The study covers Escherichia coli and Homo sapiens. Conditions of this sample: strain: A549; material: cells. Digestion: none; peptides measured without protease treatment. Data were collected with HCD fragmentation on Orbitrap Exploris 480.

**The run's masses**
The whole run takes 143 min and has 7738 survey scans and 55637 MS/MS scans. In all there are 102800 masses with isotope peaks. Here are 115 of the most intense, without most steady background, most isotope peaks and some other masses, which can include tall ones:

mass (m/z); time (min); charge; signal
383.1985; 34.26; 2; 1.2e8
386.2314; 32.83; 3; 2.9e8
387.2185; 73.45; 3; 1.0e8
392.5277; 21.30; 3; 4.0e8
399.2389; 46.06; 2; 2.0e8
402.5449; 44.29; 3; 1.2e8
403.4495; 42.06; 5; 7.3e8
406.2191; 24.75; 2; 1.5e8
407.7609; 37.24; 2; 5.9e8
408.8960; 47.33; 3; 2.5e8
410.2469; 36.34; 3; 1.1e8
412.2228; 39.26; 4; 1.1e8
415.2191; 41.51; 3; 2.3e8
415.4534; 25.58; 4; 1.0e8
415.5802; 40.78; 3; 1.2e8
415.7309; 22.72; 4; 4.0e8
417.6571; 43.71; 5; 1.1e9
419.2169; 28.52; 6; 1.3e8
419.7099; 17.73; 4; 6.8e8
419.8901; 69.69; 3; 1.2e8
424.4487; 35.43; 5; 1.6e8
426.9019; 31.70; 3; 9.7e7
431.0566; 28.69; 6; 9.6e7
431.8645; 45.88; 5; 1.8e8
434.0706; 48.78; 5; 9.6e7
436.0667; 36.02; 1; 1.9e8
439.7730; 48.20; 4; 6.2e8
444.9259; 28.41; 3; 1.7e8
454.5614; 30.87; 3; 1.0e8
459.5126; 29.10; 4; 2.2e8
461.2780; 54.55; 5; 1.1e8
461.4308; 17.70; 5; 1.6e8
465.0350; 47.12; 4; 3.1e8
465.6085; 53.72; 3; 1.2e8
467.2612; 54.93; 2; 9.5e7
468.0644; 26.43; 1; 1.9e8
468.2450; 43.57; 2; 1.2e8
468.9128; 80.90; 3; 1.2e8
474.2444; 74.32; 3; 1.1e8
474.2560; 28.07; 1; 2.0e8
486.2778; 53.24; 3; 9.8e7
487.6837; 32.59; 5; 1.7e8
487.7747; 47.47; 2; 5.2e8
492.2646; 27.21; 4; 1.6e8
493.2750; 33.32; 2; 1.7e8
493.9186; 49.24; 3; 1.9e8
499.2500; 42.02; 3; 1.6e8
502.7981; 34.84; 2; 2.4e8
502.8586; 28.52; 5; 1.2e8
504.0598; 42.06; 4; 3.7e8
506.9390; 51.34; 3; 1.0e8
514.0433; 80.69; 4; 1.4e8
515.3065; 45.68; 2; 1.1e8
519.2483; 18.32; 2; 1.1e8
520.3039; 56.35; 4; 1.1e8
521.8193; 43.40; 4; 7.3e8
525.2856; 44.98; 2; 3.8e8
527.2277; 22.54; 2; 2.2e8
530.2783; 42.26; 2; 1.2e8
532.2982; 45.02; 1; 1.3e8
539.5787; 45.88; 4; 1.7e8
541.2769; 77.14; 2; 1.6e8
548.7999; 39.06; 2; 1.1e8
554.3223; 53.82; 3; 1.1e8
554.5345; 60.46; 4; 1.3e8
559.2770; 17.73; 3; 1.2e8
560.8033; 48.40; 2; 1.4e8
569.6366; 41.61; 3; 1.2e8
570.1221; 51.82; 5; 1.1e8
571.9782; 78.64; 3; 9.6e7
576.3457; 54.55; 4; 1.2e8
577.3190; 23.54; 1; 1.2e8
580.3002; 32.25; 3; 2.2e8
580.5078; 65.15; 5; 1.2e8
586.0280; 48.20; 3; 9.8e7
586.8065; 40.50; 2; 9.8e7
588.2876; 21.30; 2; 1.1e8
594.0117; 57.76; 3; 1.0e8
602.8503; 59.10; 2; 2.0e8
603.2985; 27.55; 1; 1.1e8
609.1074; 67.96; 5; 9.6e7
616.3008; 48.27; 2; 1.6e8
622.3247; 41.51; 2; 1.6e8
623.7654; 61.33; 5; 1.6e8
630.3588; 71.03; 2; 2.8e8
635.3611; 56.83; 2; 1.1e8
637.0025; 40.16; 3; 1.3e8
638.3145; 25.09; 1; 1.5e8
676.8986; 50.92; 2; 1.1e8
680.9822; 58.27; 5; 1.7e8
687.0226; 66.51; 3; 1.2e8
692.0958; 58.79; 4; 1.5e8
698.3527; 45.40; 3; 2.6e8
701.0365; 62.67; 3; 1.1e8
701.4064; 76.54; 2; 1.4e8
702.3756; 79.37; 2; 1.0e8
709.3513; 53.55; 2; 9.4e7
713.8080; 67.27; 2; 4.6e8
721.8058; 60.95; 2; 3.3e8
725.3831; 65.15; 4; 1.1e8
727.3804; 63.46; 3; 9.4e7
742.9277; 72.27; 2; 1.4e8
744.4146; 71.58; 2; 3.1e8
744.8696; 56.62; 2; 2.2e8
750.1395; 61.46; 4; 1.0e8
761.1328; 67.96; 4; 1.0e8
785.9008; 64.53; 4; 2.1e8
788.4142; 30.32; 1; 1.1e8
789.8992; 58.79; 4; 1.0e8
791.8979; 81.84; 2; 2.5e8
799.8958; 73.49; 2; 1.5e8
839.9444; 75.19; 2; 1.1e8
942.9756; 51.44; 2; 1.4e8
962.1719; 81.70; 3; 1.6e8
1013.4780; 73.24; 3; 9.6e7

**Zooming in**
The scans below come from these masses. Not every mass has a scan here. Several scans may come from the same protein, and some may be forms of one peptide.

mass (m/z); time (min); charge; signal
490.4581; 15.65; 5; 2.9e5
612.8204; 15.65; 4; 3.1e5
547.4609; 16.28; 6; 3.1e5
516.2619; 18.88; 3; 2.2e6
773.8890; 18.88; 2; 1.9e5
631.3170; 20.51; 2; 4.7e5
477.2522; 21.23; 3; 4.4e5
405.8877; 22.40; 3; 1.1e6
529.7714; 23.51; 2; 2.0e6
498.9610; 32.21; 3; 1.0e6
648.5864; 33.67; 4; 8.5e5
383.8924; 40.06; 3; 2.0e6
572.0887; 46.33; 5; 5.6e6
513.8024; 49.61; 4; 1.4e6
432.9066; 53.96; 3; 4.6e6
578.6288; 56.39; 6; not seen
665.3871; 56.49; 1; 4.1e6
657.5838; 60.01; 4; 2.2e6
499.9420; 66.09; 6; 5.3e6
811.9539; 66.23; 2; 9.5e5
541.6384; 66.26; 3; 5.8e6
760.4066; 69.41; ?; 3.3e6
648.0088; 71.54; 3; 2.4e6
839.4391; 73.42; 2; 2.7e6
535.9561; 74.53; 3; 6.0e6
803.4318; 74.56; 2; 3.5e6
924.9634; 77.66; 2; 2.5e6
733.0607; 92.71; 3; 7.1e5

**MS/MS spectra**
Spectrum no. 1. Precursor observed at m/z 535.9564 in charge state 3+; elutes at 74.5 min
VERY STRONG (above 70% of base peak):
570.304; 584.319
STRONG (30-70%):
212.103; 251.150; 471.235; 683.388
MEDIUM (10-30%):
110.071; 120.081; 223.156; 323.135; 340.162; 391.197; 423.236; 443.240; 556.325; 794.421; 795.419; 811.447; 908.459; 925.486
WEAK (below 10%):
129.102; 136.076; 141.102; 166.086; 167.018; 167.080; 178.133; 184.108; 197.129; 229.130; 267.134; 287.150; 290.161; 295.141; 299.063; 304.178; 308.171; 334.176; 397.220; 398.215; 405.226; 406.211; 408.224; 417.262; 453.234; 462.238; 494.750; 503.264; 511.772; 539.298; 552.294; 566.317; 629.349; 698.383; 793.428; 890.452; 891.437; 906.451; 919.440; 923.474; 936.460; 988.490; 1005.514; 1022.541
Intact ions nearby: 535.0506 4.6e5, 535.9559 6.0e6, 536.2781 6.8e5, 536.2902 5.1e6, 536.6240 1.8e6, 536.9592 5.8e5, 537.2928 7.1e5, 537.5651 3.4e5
Top hit: HLGYLPNQLFRTF
Certainty: 99%
Lower-ranked matches: none close
Assignments: {"b_5": 584.319, "y_4": 570.304, "y_5": 683.388, "b_4": 471.235, "b_2": 251.150, "internal PN": 212.103, "a_5": 556.325, "y_6": 811.447, "imm. H": 110.071, "y_7": 925.486, "y_3": 423.236, "a_4": 443.240, "b_7": 795.419, "imm. F": 120.081, "a_2": 223.156, "y_6-NH3": 794.421, "internal PNQ": 340.162, "y_7-NH3": 908.459, "b_8-NH3": 906.451, "b_3": 308.171, "b_8": 923.474, "imm. Y": 136.076, "y_8-NH3": 1005.514, "y_8": 1022.541, "y_8-NH3^2": 503.264, "y_1": 166.086, "b_3-H2O": 290.161, "y_2": 267.134, "y_8^2": 511.772, "internal LGY": 334.176, "y_6-H2O^2": 397.220, "internal PN-CO": 184.108, "y_3-NH3": 406.211, "b_7^2": 398.215, "b_8^2": 462.238, "internal FR": 304.178, "b_8-H2O^2": 453.234, "internal LFR": 417.262, "y_3-H2O": 405.226, "y_4-H2O": 552.294}

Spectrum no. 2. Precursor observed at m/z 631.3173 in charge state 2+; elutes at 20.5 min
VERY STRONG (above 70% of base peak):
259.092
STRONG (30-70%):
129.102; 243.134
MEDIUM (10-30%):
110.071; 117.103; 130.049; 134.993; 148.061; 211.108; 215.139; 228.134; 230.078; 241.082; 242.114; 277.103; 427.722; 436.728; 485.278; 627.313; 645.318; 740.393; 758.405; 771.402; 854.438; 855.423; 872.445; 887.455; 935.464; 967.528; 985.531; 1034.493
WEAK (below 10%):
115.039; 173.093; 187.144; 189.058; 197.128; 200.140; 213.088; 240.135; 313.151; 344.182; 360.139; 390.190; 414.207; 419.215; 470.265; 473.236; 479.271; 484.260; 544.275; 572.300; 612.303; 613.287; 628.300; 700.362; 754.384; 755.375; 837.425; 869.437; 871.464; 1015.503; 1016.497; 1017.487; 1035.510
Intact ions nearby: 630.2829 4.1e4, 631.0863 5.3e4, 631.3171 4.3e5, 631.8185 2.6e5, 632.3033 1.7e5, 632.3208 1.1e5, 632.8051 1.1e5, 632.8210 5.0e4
Top hit: VQKESQATLEE
Certainty: 99%
Lower-ranked matches: none close
Assignments: {"y_2-H2O": 259.092, "internal LE": 243.134, "b_8": 872.445, "b_8-H2O": 854.438, "b_2": 228.134, "y_9": 1034.493, "y_1": 148.061, "internal TL": 215.139, "y_2": 277.103, "b_8-H2O^2": 427.722, "b_9": 985.531, "b_2-NH3": 211.108, "b_8-NH3": 855.423, "b_9-H2O": 967.528, "b_8^2": 436.728, "b_7": 771.402, "b_4": 485.278, "y_1-H2O": 130.049, "b_6": 700.362, "internal TL-CO": 187.144, "b_9-H2O^2": 484.260, "y_3": 390.190, "internal AT": 173.093, "y_9-H2O": 1016.497, "internal TLE": 344.182, "a_2": 200.140, "y_9-NH3": 1017.487, "b_7-NH3": 754.384, "b_5": 572.300, "internal QKES": 473.236, "internal TL-H2O": 197.128}

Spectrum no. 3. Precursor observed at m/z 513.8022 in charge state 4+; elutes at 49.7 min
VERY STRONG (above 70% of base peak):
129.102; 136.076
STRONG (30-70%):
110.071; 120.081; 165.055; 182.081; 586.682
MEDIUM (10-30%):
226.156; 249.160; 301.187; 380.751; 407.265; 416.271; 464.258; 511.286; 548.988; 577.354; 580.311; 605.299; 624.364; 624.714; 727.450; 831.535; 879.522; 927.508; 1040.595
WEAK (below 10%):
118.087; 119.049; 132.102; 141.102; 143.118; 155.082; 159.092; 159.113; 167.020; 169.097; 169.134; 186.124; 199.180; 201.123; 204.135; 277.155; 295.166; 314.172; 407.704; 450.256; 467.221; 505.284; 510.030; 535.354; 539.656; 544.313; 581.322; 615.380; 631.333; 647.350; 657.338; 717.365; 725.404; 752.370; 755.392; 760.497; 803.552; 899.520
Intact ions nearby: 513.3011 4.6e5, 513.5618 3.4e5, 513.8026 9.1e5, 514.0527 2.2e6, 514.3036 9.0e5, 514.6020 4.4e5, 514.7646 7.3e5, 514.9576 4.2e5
Top hit: HRKIPKAPGFDQRLLLY
Certainty: 99%
Lower-ranked matches: none close
Assignments: {"imm. Y": 136.076, "y_1": 182.081, "imm. F": 120.081, "b_15^3": 586.682, "imm. H": 110.071, "b_7": 831.535, "b_7^2": 416.271, "b_14^3": 548.988, "b_15^2": 879.522, "b_6^2": 380.751, "b_7-H2O^2": 407.265, "internal PK": 226.156, "internal AP": 169.097, "b_6": 760.497, "y_2": 295.166, "y_2-H2O": 277.155, "internal AP-CO": 141.102, "b_4": 535.354, "y_14^3": 544.313, "b_5-NH3": 615.380, "internal PG": 155.082}

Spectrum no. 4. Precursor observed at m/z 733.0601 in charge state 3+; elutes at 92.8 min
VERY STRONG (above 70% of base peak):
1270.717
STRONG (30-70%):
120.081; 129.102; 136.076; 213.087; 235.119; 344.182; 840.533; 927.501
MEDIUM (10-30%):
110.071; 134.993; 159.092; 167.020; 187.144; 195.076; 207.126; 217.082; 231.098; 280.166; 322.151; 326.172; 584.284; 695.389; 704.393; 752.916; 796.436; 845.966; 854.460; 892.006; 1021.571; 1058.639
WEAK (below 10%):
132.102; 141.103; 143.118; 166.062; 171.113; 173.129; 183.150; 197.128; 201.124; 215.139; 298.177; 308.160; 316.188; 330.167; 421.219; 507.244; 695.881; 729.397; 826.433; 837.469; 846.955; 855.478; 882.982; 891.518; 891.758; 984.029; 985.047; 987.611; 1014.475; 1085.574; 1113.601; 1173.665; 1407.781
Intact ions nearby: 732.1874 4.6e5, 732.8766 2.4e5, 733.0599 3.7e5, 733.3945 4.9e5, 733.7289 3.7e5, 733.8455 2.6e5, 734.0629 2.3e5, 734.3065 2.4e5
Top hit: (+42.01)-STLYVSPHPDAFPSLRALIA
Certainty: 99%
Lower-ranked matches: none close
Assignments: {"y_12": 1270.717, "y_17^2": 927.501, "imm. F": 120.081, "b_2-H2O": 213.087, "imm. Y": 136.076, "b_3": 344.182, "internal PH": 235.119, "y_8": 840.533, "y_16^2": 845.966, "y_13^2": 704.393, "imm. H": 110.071, "b_3-H2O": 326.172, "y_15^2": 796.436, "y_14^2": 752.916, "internal PSL-H2O": 280.166, "internal TL-CO": 187.144, "y_10": 1058.639, "y_13-H2O^2": 695.389, "internal SPH": 322.151, "b_2": 231.098, "internal PH-CO": 207.126, "b_4": 507.244, "y_11": 1173.665, "a_3": 316.188, "internal SL": 201.124, "internal TL": 215.139, "internal SL-CO": 173.129, "internal VSPH": 421.219, "internal PSL": 298.177, "y_13-NH3^2": 695.881, "y_9": 987.611, "y_13": 1407.781, "internal TL-H2O": 197.128}

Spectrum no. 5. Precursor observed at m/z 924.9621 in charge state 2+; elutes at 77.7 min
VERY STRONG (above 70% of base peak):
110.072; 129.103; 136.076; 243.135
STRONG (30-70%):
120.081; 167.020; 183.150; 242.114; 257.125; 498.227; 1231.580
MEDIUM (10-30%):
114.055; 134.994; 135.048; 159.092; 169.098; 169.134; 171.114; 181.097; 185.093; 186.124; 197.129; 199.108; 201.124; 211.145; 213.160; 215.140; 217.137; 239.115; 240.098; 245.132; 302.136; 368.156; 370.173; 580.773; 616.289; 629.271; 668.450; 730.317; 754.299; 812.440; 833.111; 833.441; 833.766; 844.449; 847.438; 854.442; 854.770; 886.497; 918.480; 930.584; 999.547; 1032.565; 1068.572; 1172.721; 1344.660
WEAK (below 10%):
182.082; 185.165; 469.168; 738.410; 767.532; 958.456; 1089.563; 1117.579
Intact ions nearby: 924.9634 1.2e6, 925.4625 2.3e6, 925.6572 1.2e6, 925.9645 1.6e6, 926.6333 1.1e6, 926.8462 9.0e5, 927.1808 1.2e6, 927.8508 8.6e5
Top hit: (+42.01)-AQQQMTSSQKALMLEL
Certainty: 99%
Lower-ranked matches: none close
Assignments: {"y_2-H2O": 243.135, "b_11": 1231.580, "b_2": 242.114, "b_4": 498.227, "b_5": 629.271, "b_10^2": 580.773, "b_12": 1344.660, "b_3": 370.173, "b_11^2": 616.289, "b_6": 730.317, "b_1": 114.055}

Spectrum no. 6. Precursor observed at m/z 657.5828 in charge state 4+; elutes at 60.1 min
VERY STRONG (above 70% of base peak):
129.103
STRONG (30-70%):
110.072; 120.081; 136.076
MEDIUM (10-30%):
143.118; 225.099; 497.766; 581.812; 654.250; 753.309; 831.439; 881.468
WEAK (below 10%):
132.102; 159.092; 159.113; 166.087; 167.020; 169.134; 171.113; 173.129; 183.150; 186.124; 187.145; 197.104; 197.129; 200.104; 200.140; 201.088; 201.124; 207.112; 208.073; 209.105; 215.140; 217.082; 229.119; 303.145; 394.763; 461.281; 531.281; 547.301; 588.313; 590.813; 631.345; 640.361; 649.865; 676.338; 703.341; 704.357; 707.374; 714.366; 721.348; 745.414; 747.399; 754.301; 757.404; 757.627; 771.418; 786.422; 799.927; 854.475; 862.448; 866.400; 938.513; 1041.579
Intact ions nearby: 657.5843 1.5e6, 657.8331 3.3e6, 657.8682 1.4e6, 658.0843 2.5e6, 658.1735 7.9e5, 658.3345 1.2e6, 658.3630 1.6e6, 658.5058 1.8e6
Top hit: SHGEENVIYGKDGVTPIKDLTAHF
Certainty: 99%
Lower-ranked matches: none close
Assignments: {"imm. H": 110.072, "imm. Y": 136.076, "imm. F": 120.081, "b_7": 753.309, "b_2": 225.099, "b_6": 654.250, "y_16^2": 881.468, "y_7": 831.439, "y_2": 303.145, "internal VT": 201.124, "b_8": 866.400, "internal GK": 186.124, "y_6": 703.341, "internal AH": 209.105, "y_15^2": 799.927, "internal LT": 215.140, "internal LT-CO": 187.145, "internal VT-CO": 173.129, "y_5": 588.313, "y_9": 1041.579, "internal DL": 229.119, "y_12^2": 649.865, "y_14^2": 771.418, "y_13^2": 707.374, "y_1": 166.087, "a_2": 197.104, "internal LT-H2O": 197.129}

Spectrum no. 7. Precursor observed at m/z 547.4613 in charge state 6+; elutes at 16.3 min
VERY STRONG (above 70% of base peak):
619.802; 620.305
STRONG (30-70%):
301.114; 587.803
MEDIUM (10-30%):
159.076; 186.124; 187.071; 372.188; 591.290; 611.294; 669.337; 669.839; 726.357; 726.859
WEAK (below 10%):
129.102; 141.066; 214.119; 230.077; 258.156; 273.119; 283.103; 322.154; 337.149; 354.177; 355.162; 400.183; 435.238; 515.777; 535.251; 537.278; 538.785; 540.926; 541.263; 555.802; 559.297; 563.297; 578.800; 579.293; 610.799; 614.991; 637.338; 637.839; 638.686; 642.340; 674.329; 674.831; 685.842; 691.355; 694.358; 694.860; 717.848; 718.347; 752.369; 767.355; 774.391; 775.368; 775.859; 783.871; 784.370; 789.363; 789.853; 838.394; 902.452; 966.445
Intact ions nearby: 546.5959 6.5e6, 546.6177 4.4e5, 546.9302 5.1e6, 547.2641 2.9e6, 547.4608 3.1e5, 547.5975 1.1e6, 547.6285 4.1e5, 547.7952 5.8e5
Top hit: no confident match

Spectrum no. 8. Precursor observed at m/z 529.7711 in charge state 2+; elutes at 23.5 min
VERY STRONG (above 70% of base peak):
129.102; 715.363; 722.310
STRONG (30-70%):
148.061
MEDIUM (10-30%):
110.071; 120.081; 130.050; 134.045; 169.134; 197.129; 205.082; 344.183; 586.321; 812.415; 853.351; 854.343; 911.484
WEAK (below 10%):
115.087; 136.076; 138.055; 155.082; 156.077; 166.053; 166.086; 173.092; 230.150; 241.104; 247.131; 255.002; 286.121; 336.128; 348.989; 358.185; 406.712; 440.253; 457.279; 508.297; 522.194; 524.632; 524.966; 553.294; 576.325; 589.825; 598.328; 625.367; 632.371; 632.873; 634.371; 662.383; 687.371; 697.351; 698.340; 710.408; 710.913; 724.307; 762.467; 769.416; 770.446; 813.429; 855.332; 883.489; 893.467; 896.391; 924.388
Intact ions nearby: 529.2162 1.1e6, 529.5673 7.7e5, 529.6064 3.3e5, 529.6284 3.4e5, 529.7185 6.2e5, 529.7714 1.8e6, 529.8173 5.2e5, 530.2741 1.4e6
Top hit: KSLQEEPVE
Certainty: 99%
Lower-ranked matches: none close
Assignments: {"b_6": 715.363, "y_1": 148.061, "b_8": 911.484, "y_1-H2O": 130.050, "y_3": 344.183, "b_5": 586.321, "b_7": 812.415, "b_6-H2O": 697.351, "a_8": 883.489, "b_6-NH3": 698.340, "b_4": 457.279, "b_6^2": 358.185, "y_2": 247.131, "a_6": 687.371, "b_4-NH3": 440.253, "b_8-H2O": 893.467, "b_7^2": 406.712}

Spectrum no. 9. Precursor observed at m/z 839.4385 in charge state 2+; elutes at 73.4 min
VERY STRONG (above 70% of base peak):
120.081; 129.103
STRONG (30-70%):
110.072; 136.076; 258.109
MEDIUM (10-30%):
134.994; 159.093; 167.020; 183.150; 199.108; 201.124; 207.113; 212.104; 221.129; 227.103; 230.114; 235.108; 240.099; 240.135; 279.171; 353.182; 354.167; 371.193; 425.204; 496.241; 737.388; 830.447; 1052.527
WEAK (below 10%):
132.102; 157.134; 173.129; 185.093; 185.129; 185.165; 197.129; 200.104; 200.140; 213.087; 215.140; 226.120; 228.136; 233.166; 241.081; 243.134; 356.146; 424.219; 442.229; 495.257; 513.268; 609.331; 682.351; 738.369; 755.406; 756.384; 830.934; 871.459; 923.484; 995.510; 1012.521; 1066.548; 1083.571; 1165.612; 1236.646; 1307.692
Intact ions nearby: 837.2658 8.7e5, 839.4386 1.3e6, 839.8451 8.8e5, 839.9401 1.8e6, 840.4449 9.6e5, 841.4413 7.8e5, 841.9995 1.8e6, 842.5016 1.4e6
Top hit: QELAALEKEAQTSFL
Certainty: 99%
Lower-ranked matches: none close
Assignments: {"imm. F": 120.081, "b_2": 258.109, "y_2": 279.171, "b_3-NH3": 354.167, "b_4-NH3": 425.204, "a_2": 230.114, "b_5-NH3": 496.241, "b_3": 371.193, "internal SF-CO": 207.113, "internal SF": 235.108, "b_2-H2O": 240.099, "b_7-H2O": 737.388, "y_9": 1052.527, "b_3-H2O": 353.182, "y_8": 923.484, "y_10": 1165.612, "b_4-H2O": 424.219, "y_11": 1236.646, "b_6-NH3": 609.331, "internal LA-CO": 157.134, "prec-NH3^2": 830.934, "b_4": 442.229, "b_5-H2O": 495.257, "b_7-NH3": 738.369, "b_9-NH3": 995.510, "b_10": 1083.571, "y_12": 1307.692, "internal EL-CO": 215.140, "b_2-NH3": 241.081, "internal AQ": 200.104, "internal LA": 185.129, "internal EL": 243.134, "b_10-NH3": 1066.548, "y_1": 132.102, "b_5": 513.268}

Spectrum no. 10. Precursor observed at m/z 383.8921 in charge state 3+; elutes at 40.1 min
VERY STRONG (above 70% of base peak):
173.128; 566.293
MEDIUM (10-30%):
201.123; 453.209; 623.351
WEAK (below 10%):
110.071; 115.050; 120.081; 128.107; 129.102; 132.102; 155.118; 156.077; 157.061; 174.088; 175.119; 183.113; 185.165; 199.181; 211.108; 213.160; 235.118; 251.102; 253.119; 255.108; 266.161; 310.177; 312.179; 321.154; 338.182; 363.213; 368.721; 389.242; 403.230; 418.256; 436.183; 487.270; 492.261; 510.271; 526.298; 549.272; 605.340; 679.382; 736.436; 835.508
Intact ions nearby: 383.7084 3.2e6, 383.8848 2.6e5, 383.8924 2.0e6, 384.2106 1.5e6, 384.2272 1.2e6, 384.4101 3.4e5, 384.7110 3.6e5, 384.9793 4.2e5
Top hit: no confident match

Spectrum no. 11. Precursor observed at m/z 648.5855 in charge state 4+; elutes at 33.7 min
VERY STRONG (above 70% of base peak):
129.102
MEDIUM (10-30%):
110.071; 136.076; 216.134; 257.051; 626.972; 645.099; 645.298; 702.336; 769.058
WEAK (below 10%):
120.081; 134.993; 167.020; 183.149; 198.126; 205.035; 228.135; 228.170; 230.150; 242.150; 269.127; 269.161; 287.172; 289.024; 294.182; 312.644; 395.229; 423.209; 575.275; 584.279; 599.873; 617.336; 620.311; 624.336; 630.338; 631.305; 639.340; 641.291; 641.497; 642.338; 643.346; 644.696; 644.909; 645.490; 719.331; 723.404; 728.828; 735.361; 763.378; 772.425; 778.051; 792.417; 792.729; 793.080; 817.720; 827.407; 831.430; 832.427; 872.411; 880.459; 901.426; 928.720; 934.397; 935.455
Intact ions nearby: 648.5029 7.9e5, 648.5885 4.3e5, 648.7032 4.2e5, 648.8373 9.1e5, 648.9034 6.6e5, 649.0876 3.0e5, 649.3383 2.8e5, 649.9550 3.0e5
Top hit: SKAPDGYIVKSQHSGNAQVTQTKF
Certainty: 90%
Lower-ranked matches: none close
Assignments: {"b_2": 216.134, "imm. H": 110.071, "imm. Y": 136.076, "y_21^3": 769.058, "y_5": 624.336, "b_3": 287.172, "y_6": 723.404, "y_16^2": 880.459, "b_3-H2O": 269.161, "b_7": 719.331, "y_2": 294.182, "imm. F": 120.081, "b_8": 832.427, "b_2-H2O": 198.126, "y_3": 395.229}

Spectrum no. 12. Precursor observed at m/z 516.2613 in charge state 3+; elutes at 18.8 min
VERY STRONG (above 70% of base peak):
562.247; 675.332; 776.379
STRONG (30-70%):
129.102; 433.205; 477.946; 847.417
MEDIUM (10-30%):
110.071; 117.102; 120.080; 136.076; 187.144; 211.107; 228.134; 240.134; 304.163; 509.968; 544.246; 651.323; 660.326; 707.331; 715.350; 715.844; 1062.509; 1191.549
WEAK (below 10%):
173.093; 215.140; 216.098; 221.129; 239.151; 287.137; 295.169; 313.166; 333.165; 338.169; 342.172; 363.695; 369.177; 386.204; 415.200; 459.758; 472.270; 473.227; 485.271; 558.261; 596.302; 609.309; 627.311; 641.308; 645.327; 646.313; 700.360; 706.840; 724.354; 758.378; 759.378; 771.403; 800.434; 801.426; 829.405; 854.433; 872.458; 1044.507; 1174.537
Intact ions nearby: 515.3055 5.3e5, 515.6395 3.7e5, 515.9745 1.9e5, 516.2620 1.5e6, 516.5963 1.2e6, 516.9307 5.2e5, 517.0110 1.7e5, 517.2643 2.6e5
Against scan 2, this peptide measures about 285.14 Da heavier. Recurring here: scan 2's b_2, b_4, b_6, b_7 and b_8. Moved by the same mass: scan 2's y_1 to 433.205 (y_3 here), y_2 to 562.247 (y_4 here), y_3 to 675.332 (y_5 here).
Top hit: VQKESQATLEERE
Certainty: 99%
Lower-ranked matches: none close
Assignments: {"y_4": 562.247, "y_5": 675.332, "y_6": 776.379, "y_3": 433.205, "y_7": 847.417, "y_12-NH3^2": 715.844, "y_11^2": 660.326, "b_2": 228.134, "y_12-H2O^2": 715.350, "internal TL-CO": 187.144, "y_10": 1191.549, "b_2-NH3": 211.107, "y_11-H2O^2": 651.323, "y_9": 1062.509, "y_2": 304.163, "y_7-H2O": 829.405, "internal TL": 215.140, "b_6": 700.360, "y_5^2": 338.169, "internal TLEE": 473.227, "y_12^2": 724.354, "b_7": 771.403, "b_6-NH3^2": 342.172, "b_8-H2O": 854.433, "b_7^2": 386.204, "y_9-H2O": 1044.507, "internal AT": 173.093, "y_2-NH3": 287.137, "b_4": 485.271, "b_8": 872.458, "internal SQ": 216.098}

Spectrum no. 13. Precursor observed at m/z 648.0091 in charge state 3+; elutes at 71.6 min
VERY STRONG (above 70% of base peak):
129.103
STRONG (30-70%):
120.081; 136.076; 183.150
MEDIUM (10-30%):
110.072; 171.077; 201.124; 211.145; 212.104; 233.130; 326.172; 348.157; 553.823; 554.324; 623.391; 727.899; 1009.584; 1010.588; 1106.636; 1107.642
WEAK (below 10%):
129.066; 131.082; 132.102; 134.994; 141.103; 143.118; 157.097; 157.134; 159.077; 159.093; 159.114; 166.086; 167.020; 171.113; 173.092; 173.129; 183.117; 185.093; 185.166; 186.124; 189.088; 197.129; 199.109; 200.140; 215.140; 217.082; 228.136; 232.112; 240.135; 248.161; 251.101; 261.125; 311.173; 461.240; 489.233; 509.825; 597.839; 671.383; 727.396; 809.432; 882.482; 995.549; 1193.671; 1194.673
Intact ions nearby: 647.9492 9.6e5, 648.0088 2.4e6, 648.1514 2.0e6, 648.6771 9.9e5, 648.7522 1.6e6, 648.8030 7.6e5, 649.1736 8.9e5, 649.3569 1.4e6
Top hit: PIDYPYSPPTFRFLTK
Certainty: 90%
Lower-ranked matches: none close
Assignments: {"y_1-H2O": 129.103, "imm. F": 120.081, "imm. Y": 136.076, "a_2": 183.150, "b_3": 326.172, "y_9": 1106.636, "b_2": 211.145, "y_8": 1009.584, "y_9^2": 553.823, "internal PYS": 348.157, "b_4": 489.233, "y_2": 248.161, "y_12^2": 727.396, "a_4": 461.240, "y_10": 1193.671}

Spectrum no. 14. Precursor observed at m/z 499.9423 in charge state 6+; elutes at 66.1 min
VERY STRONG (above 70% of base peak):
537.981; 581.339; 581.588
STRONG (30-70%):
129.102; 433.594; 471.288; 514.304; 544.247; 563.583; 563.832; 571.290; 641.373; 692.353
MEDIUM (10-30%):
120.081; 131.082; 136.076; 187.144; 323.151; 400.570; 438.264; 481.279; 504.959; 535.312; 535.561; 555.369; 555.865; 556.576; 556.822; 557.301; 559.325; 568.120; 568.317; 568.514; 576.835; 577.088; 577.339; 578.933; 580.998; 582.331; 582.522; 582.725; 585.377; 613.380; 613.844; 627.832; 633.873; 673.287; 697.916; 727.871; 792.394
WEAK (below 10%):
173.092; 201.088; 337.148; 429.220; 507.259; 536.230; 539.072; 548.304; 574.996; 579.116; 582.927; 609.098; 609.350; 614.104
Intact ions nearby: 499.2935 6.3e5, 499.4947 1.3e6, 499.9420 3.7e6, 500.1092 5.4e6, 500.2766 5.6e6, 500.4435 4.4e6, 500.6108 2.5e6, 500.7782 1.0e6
Top hit: unknown

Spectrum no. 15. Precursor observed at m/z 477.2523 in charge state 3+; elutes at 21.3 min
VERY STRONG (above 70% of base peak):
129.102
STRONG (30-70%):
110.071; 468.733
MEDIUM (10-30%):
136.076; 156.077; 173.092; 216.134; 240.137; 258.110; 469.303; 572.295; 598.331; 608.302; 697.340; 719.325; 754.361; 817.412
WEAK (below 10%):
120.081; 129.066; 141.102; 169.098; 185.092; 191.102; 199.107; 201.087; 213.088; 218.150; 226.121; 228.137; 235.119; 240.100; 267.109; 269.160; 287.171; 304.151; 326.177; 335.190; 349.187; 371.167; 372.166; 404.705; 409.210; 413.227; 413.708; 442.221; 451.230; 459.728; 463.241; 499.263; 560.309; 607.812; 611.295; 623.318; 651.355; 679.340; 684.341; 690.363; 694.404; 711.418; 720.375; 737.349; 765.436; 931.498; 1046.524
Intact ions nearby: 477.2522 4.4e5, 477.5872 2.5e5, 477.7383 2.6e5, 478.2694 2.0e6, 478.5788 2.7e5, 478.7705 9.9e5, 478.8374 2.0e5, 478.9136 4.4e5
Top hit: SKAPDGYIVKSQH
Certainty: 99%
Lower-ranked matches: none close
Assignments: {"imm. H": 110.071, "y_1": 156.077, "y_10^2": 572.295, "imm. Y": 136.076, "b_2": 216.134, "y_5": 598.331, "y_6": 711.418, "y_11^2": 607.812, "y_4": 499.263, "y_3": 371.167, "b_3-H2O": 269.160, "y_2-NH3": 267.109, "b_3": 287.171, "y_9": 1046.524, "b_2-NH3": 199.107, "b_9": 931.498}

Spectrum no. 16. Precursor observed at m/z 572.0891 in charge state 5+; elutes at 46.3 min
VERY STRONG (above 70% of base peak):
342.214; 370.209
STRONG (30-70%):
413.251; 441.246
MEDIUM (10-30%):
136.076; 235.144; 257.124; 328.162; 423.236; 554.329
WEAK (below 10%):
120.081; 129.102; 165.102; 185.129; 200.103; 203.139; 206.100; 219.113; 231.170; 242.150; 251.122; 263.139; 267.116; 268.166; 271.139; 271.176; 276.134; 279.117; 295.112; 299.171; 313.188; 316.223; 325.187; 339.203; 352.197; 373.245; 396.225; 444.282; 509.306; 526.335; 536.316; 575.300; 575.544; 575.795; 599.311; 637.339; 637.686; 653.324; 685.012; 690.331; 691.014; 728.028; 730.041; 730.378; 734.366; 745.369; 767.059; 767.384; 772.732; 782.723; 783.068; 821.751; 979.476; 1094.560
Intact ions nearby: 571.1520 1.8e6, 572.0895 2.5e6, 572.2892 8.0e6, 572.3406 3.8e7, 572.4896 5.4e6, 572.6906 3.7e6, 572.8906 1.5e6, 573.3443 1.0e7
Top hit: unassigned

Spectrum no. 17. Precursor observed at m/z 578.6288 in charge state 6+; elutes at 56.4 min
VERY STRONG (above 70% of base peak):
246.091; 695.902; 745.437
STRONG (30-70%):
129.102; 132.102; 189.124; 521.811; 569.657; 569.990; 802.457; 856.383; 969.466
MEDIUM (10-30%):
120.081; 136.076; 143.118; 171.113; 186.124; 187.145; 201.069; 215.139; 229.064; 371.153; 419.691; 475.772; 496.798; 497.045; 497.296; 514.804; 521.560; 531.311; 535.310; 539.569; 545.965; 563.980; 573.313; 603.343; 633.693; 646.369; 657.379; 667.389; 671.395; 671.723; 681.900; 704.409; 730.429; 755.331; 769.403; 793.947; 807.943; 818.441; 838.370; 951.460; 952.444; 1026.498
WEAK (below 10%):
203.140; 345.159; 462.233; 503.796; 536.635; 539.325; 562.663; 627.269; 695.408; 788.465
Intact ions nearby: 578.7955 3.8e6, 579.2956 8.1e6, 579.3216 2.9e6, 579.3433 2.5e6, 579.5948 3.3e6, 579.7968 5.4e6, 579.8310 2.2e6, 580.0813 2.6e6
Top hit: unassigned

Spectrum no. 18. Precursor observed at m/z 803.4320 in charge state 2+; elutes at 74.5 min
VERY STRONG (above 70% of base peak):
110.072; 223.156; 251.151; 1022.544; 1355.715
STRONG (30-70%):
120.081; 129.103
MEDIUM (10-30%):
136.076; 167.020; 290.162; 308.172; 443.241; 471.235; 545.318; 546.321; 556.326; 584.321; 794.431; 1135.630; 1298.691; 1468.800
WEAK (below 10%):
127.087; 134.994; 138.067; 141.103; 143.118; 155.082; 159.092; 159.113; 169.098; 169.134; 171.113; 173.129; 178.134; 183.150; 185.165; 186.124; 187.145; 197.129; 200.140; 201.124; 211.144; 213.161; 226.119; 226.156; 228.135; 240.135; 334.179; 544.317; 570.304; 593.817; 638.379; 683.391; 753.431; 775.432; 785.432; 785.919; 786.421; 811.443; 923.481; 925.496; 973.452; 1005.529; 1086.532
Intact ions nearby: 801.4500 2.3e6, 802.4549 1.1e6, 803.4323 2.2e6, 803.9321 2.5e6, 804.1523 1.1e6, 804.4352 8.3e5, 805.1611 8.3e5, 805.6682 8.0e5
Same neutral mass as scan 1, at another charge and at about the same time. Recurring here: scan 1's b_4, b_5, b_8, y_4, y_5, y_6, y_7 and y_8.
Top hit: HLGYLPNQLFRTF
Certainty: 99%
Lower-ranked matches: none close
Assignments: {"imm. H": 110.072, "b_2": 251.151, "y_11": 1355.715, "a_2": 223.156, "y_8": 1022.544, "imm. F": 120.081, "imm. Y": 136.076, "y_12": 1468.800, "b_5": 584.321, "b_4": 471.235, "y_9": 1135.630, "prec-H2O^2": 794.431, "a_5": 556.326, "internal QLFR": 545.318, "b_3-H2O": 290.162, "y_10": 1298.691, "a_4": 443.241, "b_3": 308.172, "internal LP-CO": 183.150, "internal LGY": 334.179, "y_7": 925.496, "y_4": 570.304, "internal LG": 171.113, "internal LG-CO": 143.118, "y_6": 811.443, "internal LP": 211.144, "y_5": 683.391, "b_8": 923.481}

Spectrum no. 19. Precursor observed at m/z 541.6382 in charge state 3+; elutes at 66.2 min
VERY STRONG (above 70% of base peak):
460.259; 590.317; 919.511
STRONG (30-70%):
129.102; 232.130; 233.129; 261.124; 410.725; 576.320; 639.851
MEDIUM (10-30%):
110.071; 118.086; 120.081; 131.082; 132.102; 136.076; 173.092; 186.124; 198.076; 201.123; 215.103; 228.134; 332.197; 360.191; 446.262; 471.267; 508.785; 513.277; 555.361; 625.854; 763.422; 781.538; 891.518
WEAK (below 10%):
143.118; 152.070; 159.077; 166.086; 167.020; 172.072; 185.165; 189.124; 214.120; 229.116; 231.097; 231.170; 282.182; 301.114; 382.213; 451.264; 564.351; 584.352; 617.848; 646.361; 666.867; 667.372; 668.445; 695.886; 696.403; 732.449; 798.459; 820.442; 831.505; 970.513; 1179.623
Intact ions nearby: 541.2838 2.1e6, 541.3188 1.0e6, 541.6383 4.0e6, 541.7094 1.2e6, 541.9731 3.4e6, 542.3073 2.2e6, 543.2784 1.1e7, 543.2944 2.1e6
Top hit: ARGIDIHGVPYVINV
Certainty: 99%
Lower-ranked matches: none close
Assignments: {"b_9": 919.511, "b_9^2": 460.259, "b_11^2": 590.317, "b_8^2": 410.725, "internal PY": 261.124, "y_2": 232.130, "internal PY-CO": 233.129, "b_12^2": 639.851, "y_2-NH3": 215.103, "a_9": 891.518, "b_10^2": 508.785, "internal VPY": 360.191, "b_5": 513.277, "imm. H": 110.071, "imm. Y": 136.076, "y_1": 118.086, "b_7": 763.422, "internal IN": 228.134, "b_7^2": 382.213, "b_8": 820.442, "b_11": 1179.623, "y_2-H2O": 214.120}

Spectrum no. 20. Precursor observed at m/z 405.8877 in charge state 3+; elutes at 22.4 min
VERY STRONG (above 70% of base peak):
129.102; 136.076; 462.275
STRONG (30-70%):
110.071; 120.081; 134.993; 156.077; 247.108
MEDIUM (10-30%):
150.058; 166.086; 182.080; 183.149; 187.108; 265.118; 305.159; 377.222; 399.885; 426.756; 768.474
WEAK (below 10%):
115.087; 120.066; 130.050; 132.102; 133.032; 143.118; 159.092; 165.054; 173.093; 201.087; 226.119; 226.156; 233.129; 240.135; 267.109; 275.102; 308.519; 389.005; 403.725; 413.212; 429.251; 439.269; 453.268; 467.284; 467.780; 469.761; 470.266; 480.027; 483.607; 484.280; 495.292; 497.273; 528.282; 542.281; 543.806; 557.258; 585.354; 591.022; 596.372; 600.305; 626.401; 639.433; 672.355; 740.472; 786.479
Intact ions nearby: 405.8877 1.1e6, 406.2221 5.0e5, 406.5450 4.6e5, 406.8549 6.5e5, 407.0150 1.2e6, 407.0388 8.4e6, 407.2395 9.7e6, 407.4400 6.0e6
Top hit: EYAVRAIKEH
Certainty: 98%
Lower-ranked matches: none close
Assignments: {"imm. Y": 136.076, "y_8^2": 462.275, "y_1": 156.077, "imm. H": 110.071, "y_7^2": 426.756, "y_6^2": 377.222, "prec-H2O^3": 399.885, "a_2": 265.118, "y_2-H2O": 267.109, "y_9^2": 543.806, "y_3": 413.212, "y_8-H2O^2": 453.268, "y_8^3": 308.519, "b_2-H2O": 275.102}

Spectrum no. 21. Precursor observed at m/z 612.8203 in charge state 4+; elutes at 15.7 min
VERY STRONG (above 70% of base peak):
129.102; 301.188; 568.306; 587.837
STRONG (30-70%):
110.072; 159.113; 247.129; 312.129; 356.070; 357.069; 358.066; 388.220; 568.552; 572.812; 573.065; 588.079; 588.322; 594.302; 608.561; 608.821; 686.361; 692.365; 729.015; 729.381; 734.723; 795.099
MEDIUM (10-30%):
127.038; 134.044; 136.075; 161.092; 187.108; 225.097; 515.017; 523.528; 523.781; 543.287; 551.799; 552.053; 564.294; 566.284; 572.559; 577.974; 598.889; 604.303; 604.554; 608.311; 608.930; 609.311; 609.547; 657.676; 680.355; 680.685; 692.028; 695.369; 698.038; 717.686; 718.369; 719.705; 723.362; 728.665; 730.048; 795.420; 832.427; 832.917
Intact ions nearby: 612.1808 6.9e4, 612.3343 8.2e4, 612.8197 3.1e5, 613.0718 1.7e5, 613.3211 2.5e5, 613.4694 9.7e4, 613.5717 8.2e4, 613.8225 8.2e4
Top hit: STVRQNVNKHRSHWKSQQLD
Certainty: 90%
Lower-ranked matches: none close
Assignments: {"b_18^3": 734.723, "b_6": 686.361, "imm. H": 110.072, "b_17^3 isotope": 692.365, "prec-NH3^4": 608.561, "y_2": 247.129, "y_1": 134.044, "y_13^2": 832.427, "b_17^3": 692.028, "b_12-H2O^2": 695.369, "y_6": 718.369, "prec-H2O^4": 608.311, "a_2": 161.092}

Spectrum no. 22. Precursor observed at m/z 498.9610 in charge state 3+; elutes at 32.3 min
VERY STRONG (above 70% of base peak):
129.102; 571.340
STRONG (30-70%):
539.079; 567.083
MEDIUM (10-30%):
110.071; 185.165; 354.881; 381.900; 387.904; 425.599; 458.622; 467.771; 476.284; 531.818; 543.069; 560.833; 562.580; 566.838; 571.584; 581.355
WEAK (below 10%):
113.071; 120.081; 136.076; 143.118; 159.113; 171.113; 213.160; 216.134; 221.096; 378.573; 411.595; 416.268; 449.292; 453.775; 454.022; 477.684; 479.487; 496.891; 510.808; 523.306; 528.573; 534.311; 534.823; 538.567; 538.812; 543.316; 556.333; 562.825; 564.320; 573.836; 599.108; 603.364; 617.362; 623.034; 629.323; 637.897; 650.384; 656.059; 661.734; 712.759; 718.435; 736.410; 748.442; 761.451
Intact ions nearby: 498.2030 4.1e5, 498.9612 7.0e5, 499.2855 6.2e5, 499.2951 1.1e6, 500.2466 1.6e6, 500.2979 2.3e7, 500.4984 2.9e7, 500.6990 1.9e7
Top hit: none found

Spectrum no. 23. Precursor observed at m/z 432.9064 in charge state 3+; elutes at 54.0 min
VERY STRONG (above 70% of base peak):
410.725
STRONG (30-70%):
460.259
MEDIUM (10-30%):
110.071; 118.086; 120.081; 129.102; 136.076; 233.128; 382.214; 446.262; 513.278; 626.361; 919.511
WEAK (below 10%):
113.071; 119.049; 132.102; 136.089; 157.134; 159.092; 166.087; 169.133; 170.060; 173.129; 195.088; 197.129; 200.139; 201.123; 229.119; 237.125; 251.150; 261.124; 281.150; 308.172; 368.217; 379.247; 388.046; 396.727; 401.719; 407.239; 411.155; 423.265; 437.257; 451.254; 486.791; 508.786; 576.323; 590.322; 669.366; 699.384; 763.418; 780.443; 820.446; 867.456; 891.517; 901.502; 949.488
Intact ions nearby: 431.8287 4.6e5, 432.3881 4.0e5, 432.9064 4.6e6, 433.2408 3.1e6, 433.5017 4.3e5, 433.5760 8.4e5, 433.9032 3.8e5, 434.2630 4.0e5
Against scan 19, this peptide measures about 326.20 Da lighter. Shared peaks include scan 19's b_7^2, b_8, b_8^2, b_9, b_9^2, b_10^2, b_11^2 and y_1.
Top hit: ARGIDIHGVPYV
Certainty: 99%
Lower-ranked matches: none close
Assignments: {"b_8^2": 410.725, "b_9^2": 460.259, "y_1": 118.086, "imm. Y": 136.076, "b_7^2": 382.214, "b_5": 513.278, "internal PY-CO": 233.128, "b_9": 919.511, "imm. H": 110.071, "b_6": 626.361, "a_9": 891.517, "internal ID-CO": 201.123, "b_10^2": 508.786, "b_8": 820.446, "b_7": 763.418, "internal IHG": 308.172, "b_8-H2O^2": 401.719, "b_9-H2O^2": 451.254, "internal VP-CO": 169.133, "internal IHGV": 407.239, "y_2": 281.150, "internal PY": 261.124, "internal IH": 251.150, "internal VP": 197.129, "internal ID": 229.119, "b_11^2": 590.322, "internal HG": 195.088, "b_9-H2O": 901.502}

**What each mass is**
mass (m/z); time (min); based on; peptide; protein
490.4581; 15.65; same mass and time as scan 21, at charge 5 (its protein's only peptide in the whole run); STVRQNVNKHRSHWKSQQLD; GEMIN2 (rests on one peptide)
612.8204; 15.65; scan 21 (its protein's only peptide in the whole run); STVRQNVNKHRSHWKSQQLD; GEMIN2 (rests on one peptide)
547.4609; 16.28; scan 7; unlabelled; -
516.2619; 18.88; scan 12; VQKESQATLEERE; OGA
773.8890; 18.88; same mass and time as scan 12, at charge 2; VQKESQATLEERE; OGA
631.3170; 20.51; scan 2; VQKESQATLEE; OGA
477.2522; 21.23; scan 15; SKAPDGYIVKSQH; DDX1
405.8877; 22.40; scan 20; EYAVRAIKEH; DDX1
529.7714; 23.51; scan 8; KSLQEEPVE; UBE2R2
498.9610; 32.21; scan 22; unlabelled; -
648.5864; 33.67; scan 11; SKAPDGYIVKSQHSGNAQVTQTKF; DDX1
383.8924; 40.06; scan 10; unlabelled; -
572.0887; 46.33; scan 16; unlabelled; -
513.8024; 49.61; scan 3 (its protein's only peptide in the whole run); HRKIPKAPGFDQRLLLY; FN3K (rests on one peptide)
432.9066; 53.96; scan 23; ARGIDIHGVPYV; DDX1
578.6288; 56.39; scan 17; unlabelled; -
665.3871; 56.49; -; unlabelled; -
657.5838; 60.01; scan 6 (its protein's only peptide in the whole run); SHGEENVIYGKDGVTPIKDLTAHF; CASP7 (rests on one peptide)
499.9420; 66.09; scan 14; unlabelled; -
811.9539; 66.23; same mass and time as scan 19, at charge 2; ARGIDIHGVPYVINV; DDX1
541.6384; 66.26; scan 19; ARGIDIHGVPYVINV; DDX1
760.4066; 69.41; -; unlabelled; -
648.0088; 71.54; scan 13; PIDYPYSPPTFRFLTK; UBE2R2
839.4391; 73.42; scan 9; QELAALEKEAQTSFL; DDX1
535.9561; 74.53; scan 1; HLGYLPNQLFRTF; DDX1
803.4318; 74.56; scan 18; HLGYLPNQLFRTF; DDX1
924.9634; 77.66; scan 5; (+42.01)-AQQQMTSSQKALMLEL; UBE2R2
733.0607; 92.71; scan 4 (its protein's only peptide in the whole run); (+42.01)-STLYVSPHPDAFPSLRALIA; VARS1 (rests on one peptide)

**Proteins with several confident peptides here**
- Scans 1, 9, 11, 15, 18, 19, 20 and 23: 7 peptides of ATP-dependent RNA helicase DDX1 (DDX1, Q92499). These scans cover residues 259-282, 495-504, 576-590 and 713-740 of its 740 residues.
- Scans 2 and 12: 2 peptides of Protein O-GlcNAcase (OGA, O60502). These scans cover residues 2-14 of its 916 residues.
- Scans 5, 8 and 13: 3 peptides of Ubiquitin-conjugating enzyme E2 R2 (UBE2R2, Q712K3). These scans cover residues 2-26 and 65-80 of its 238 residues.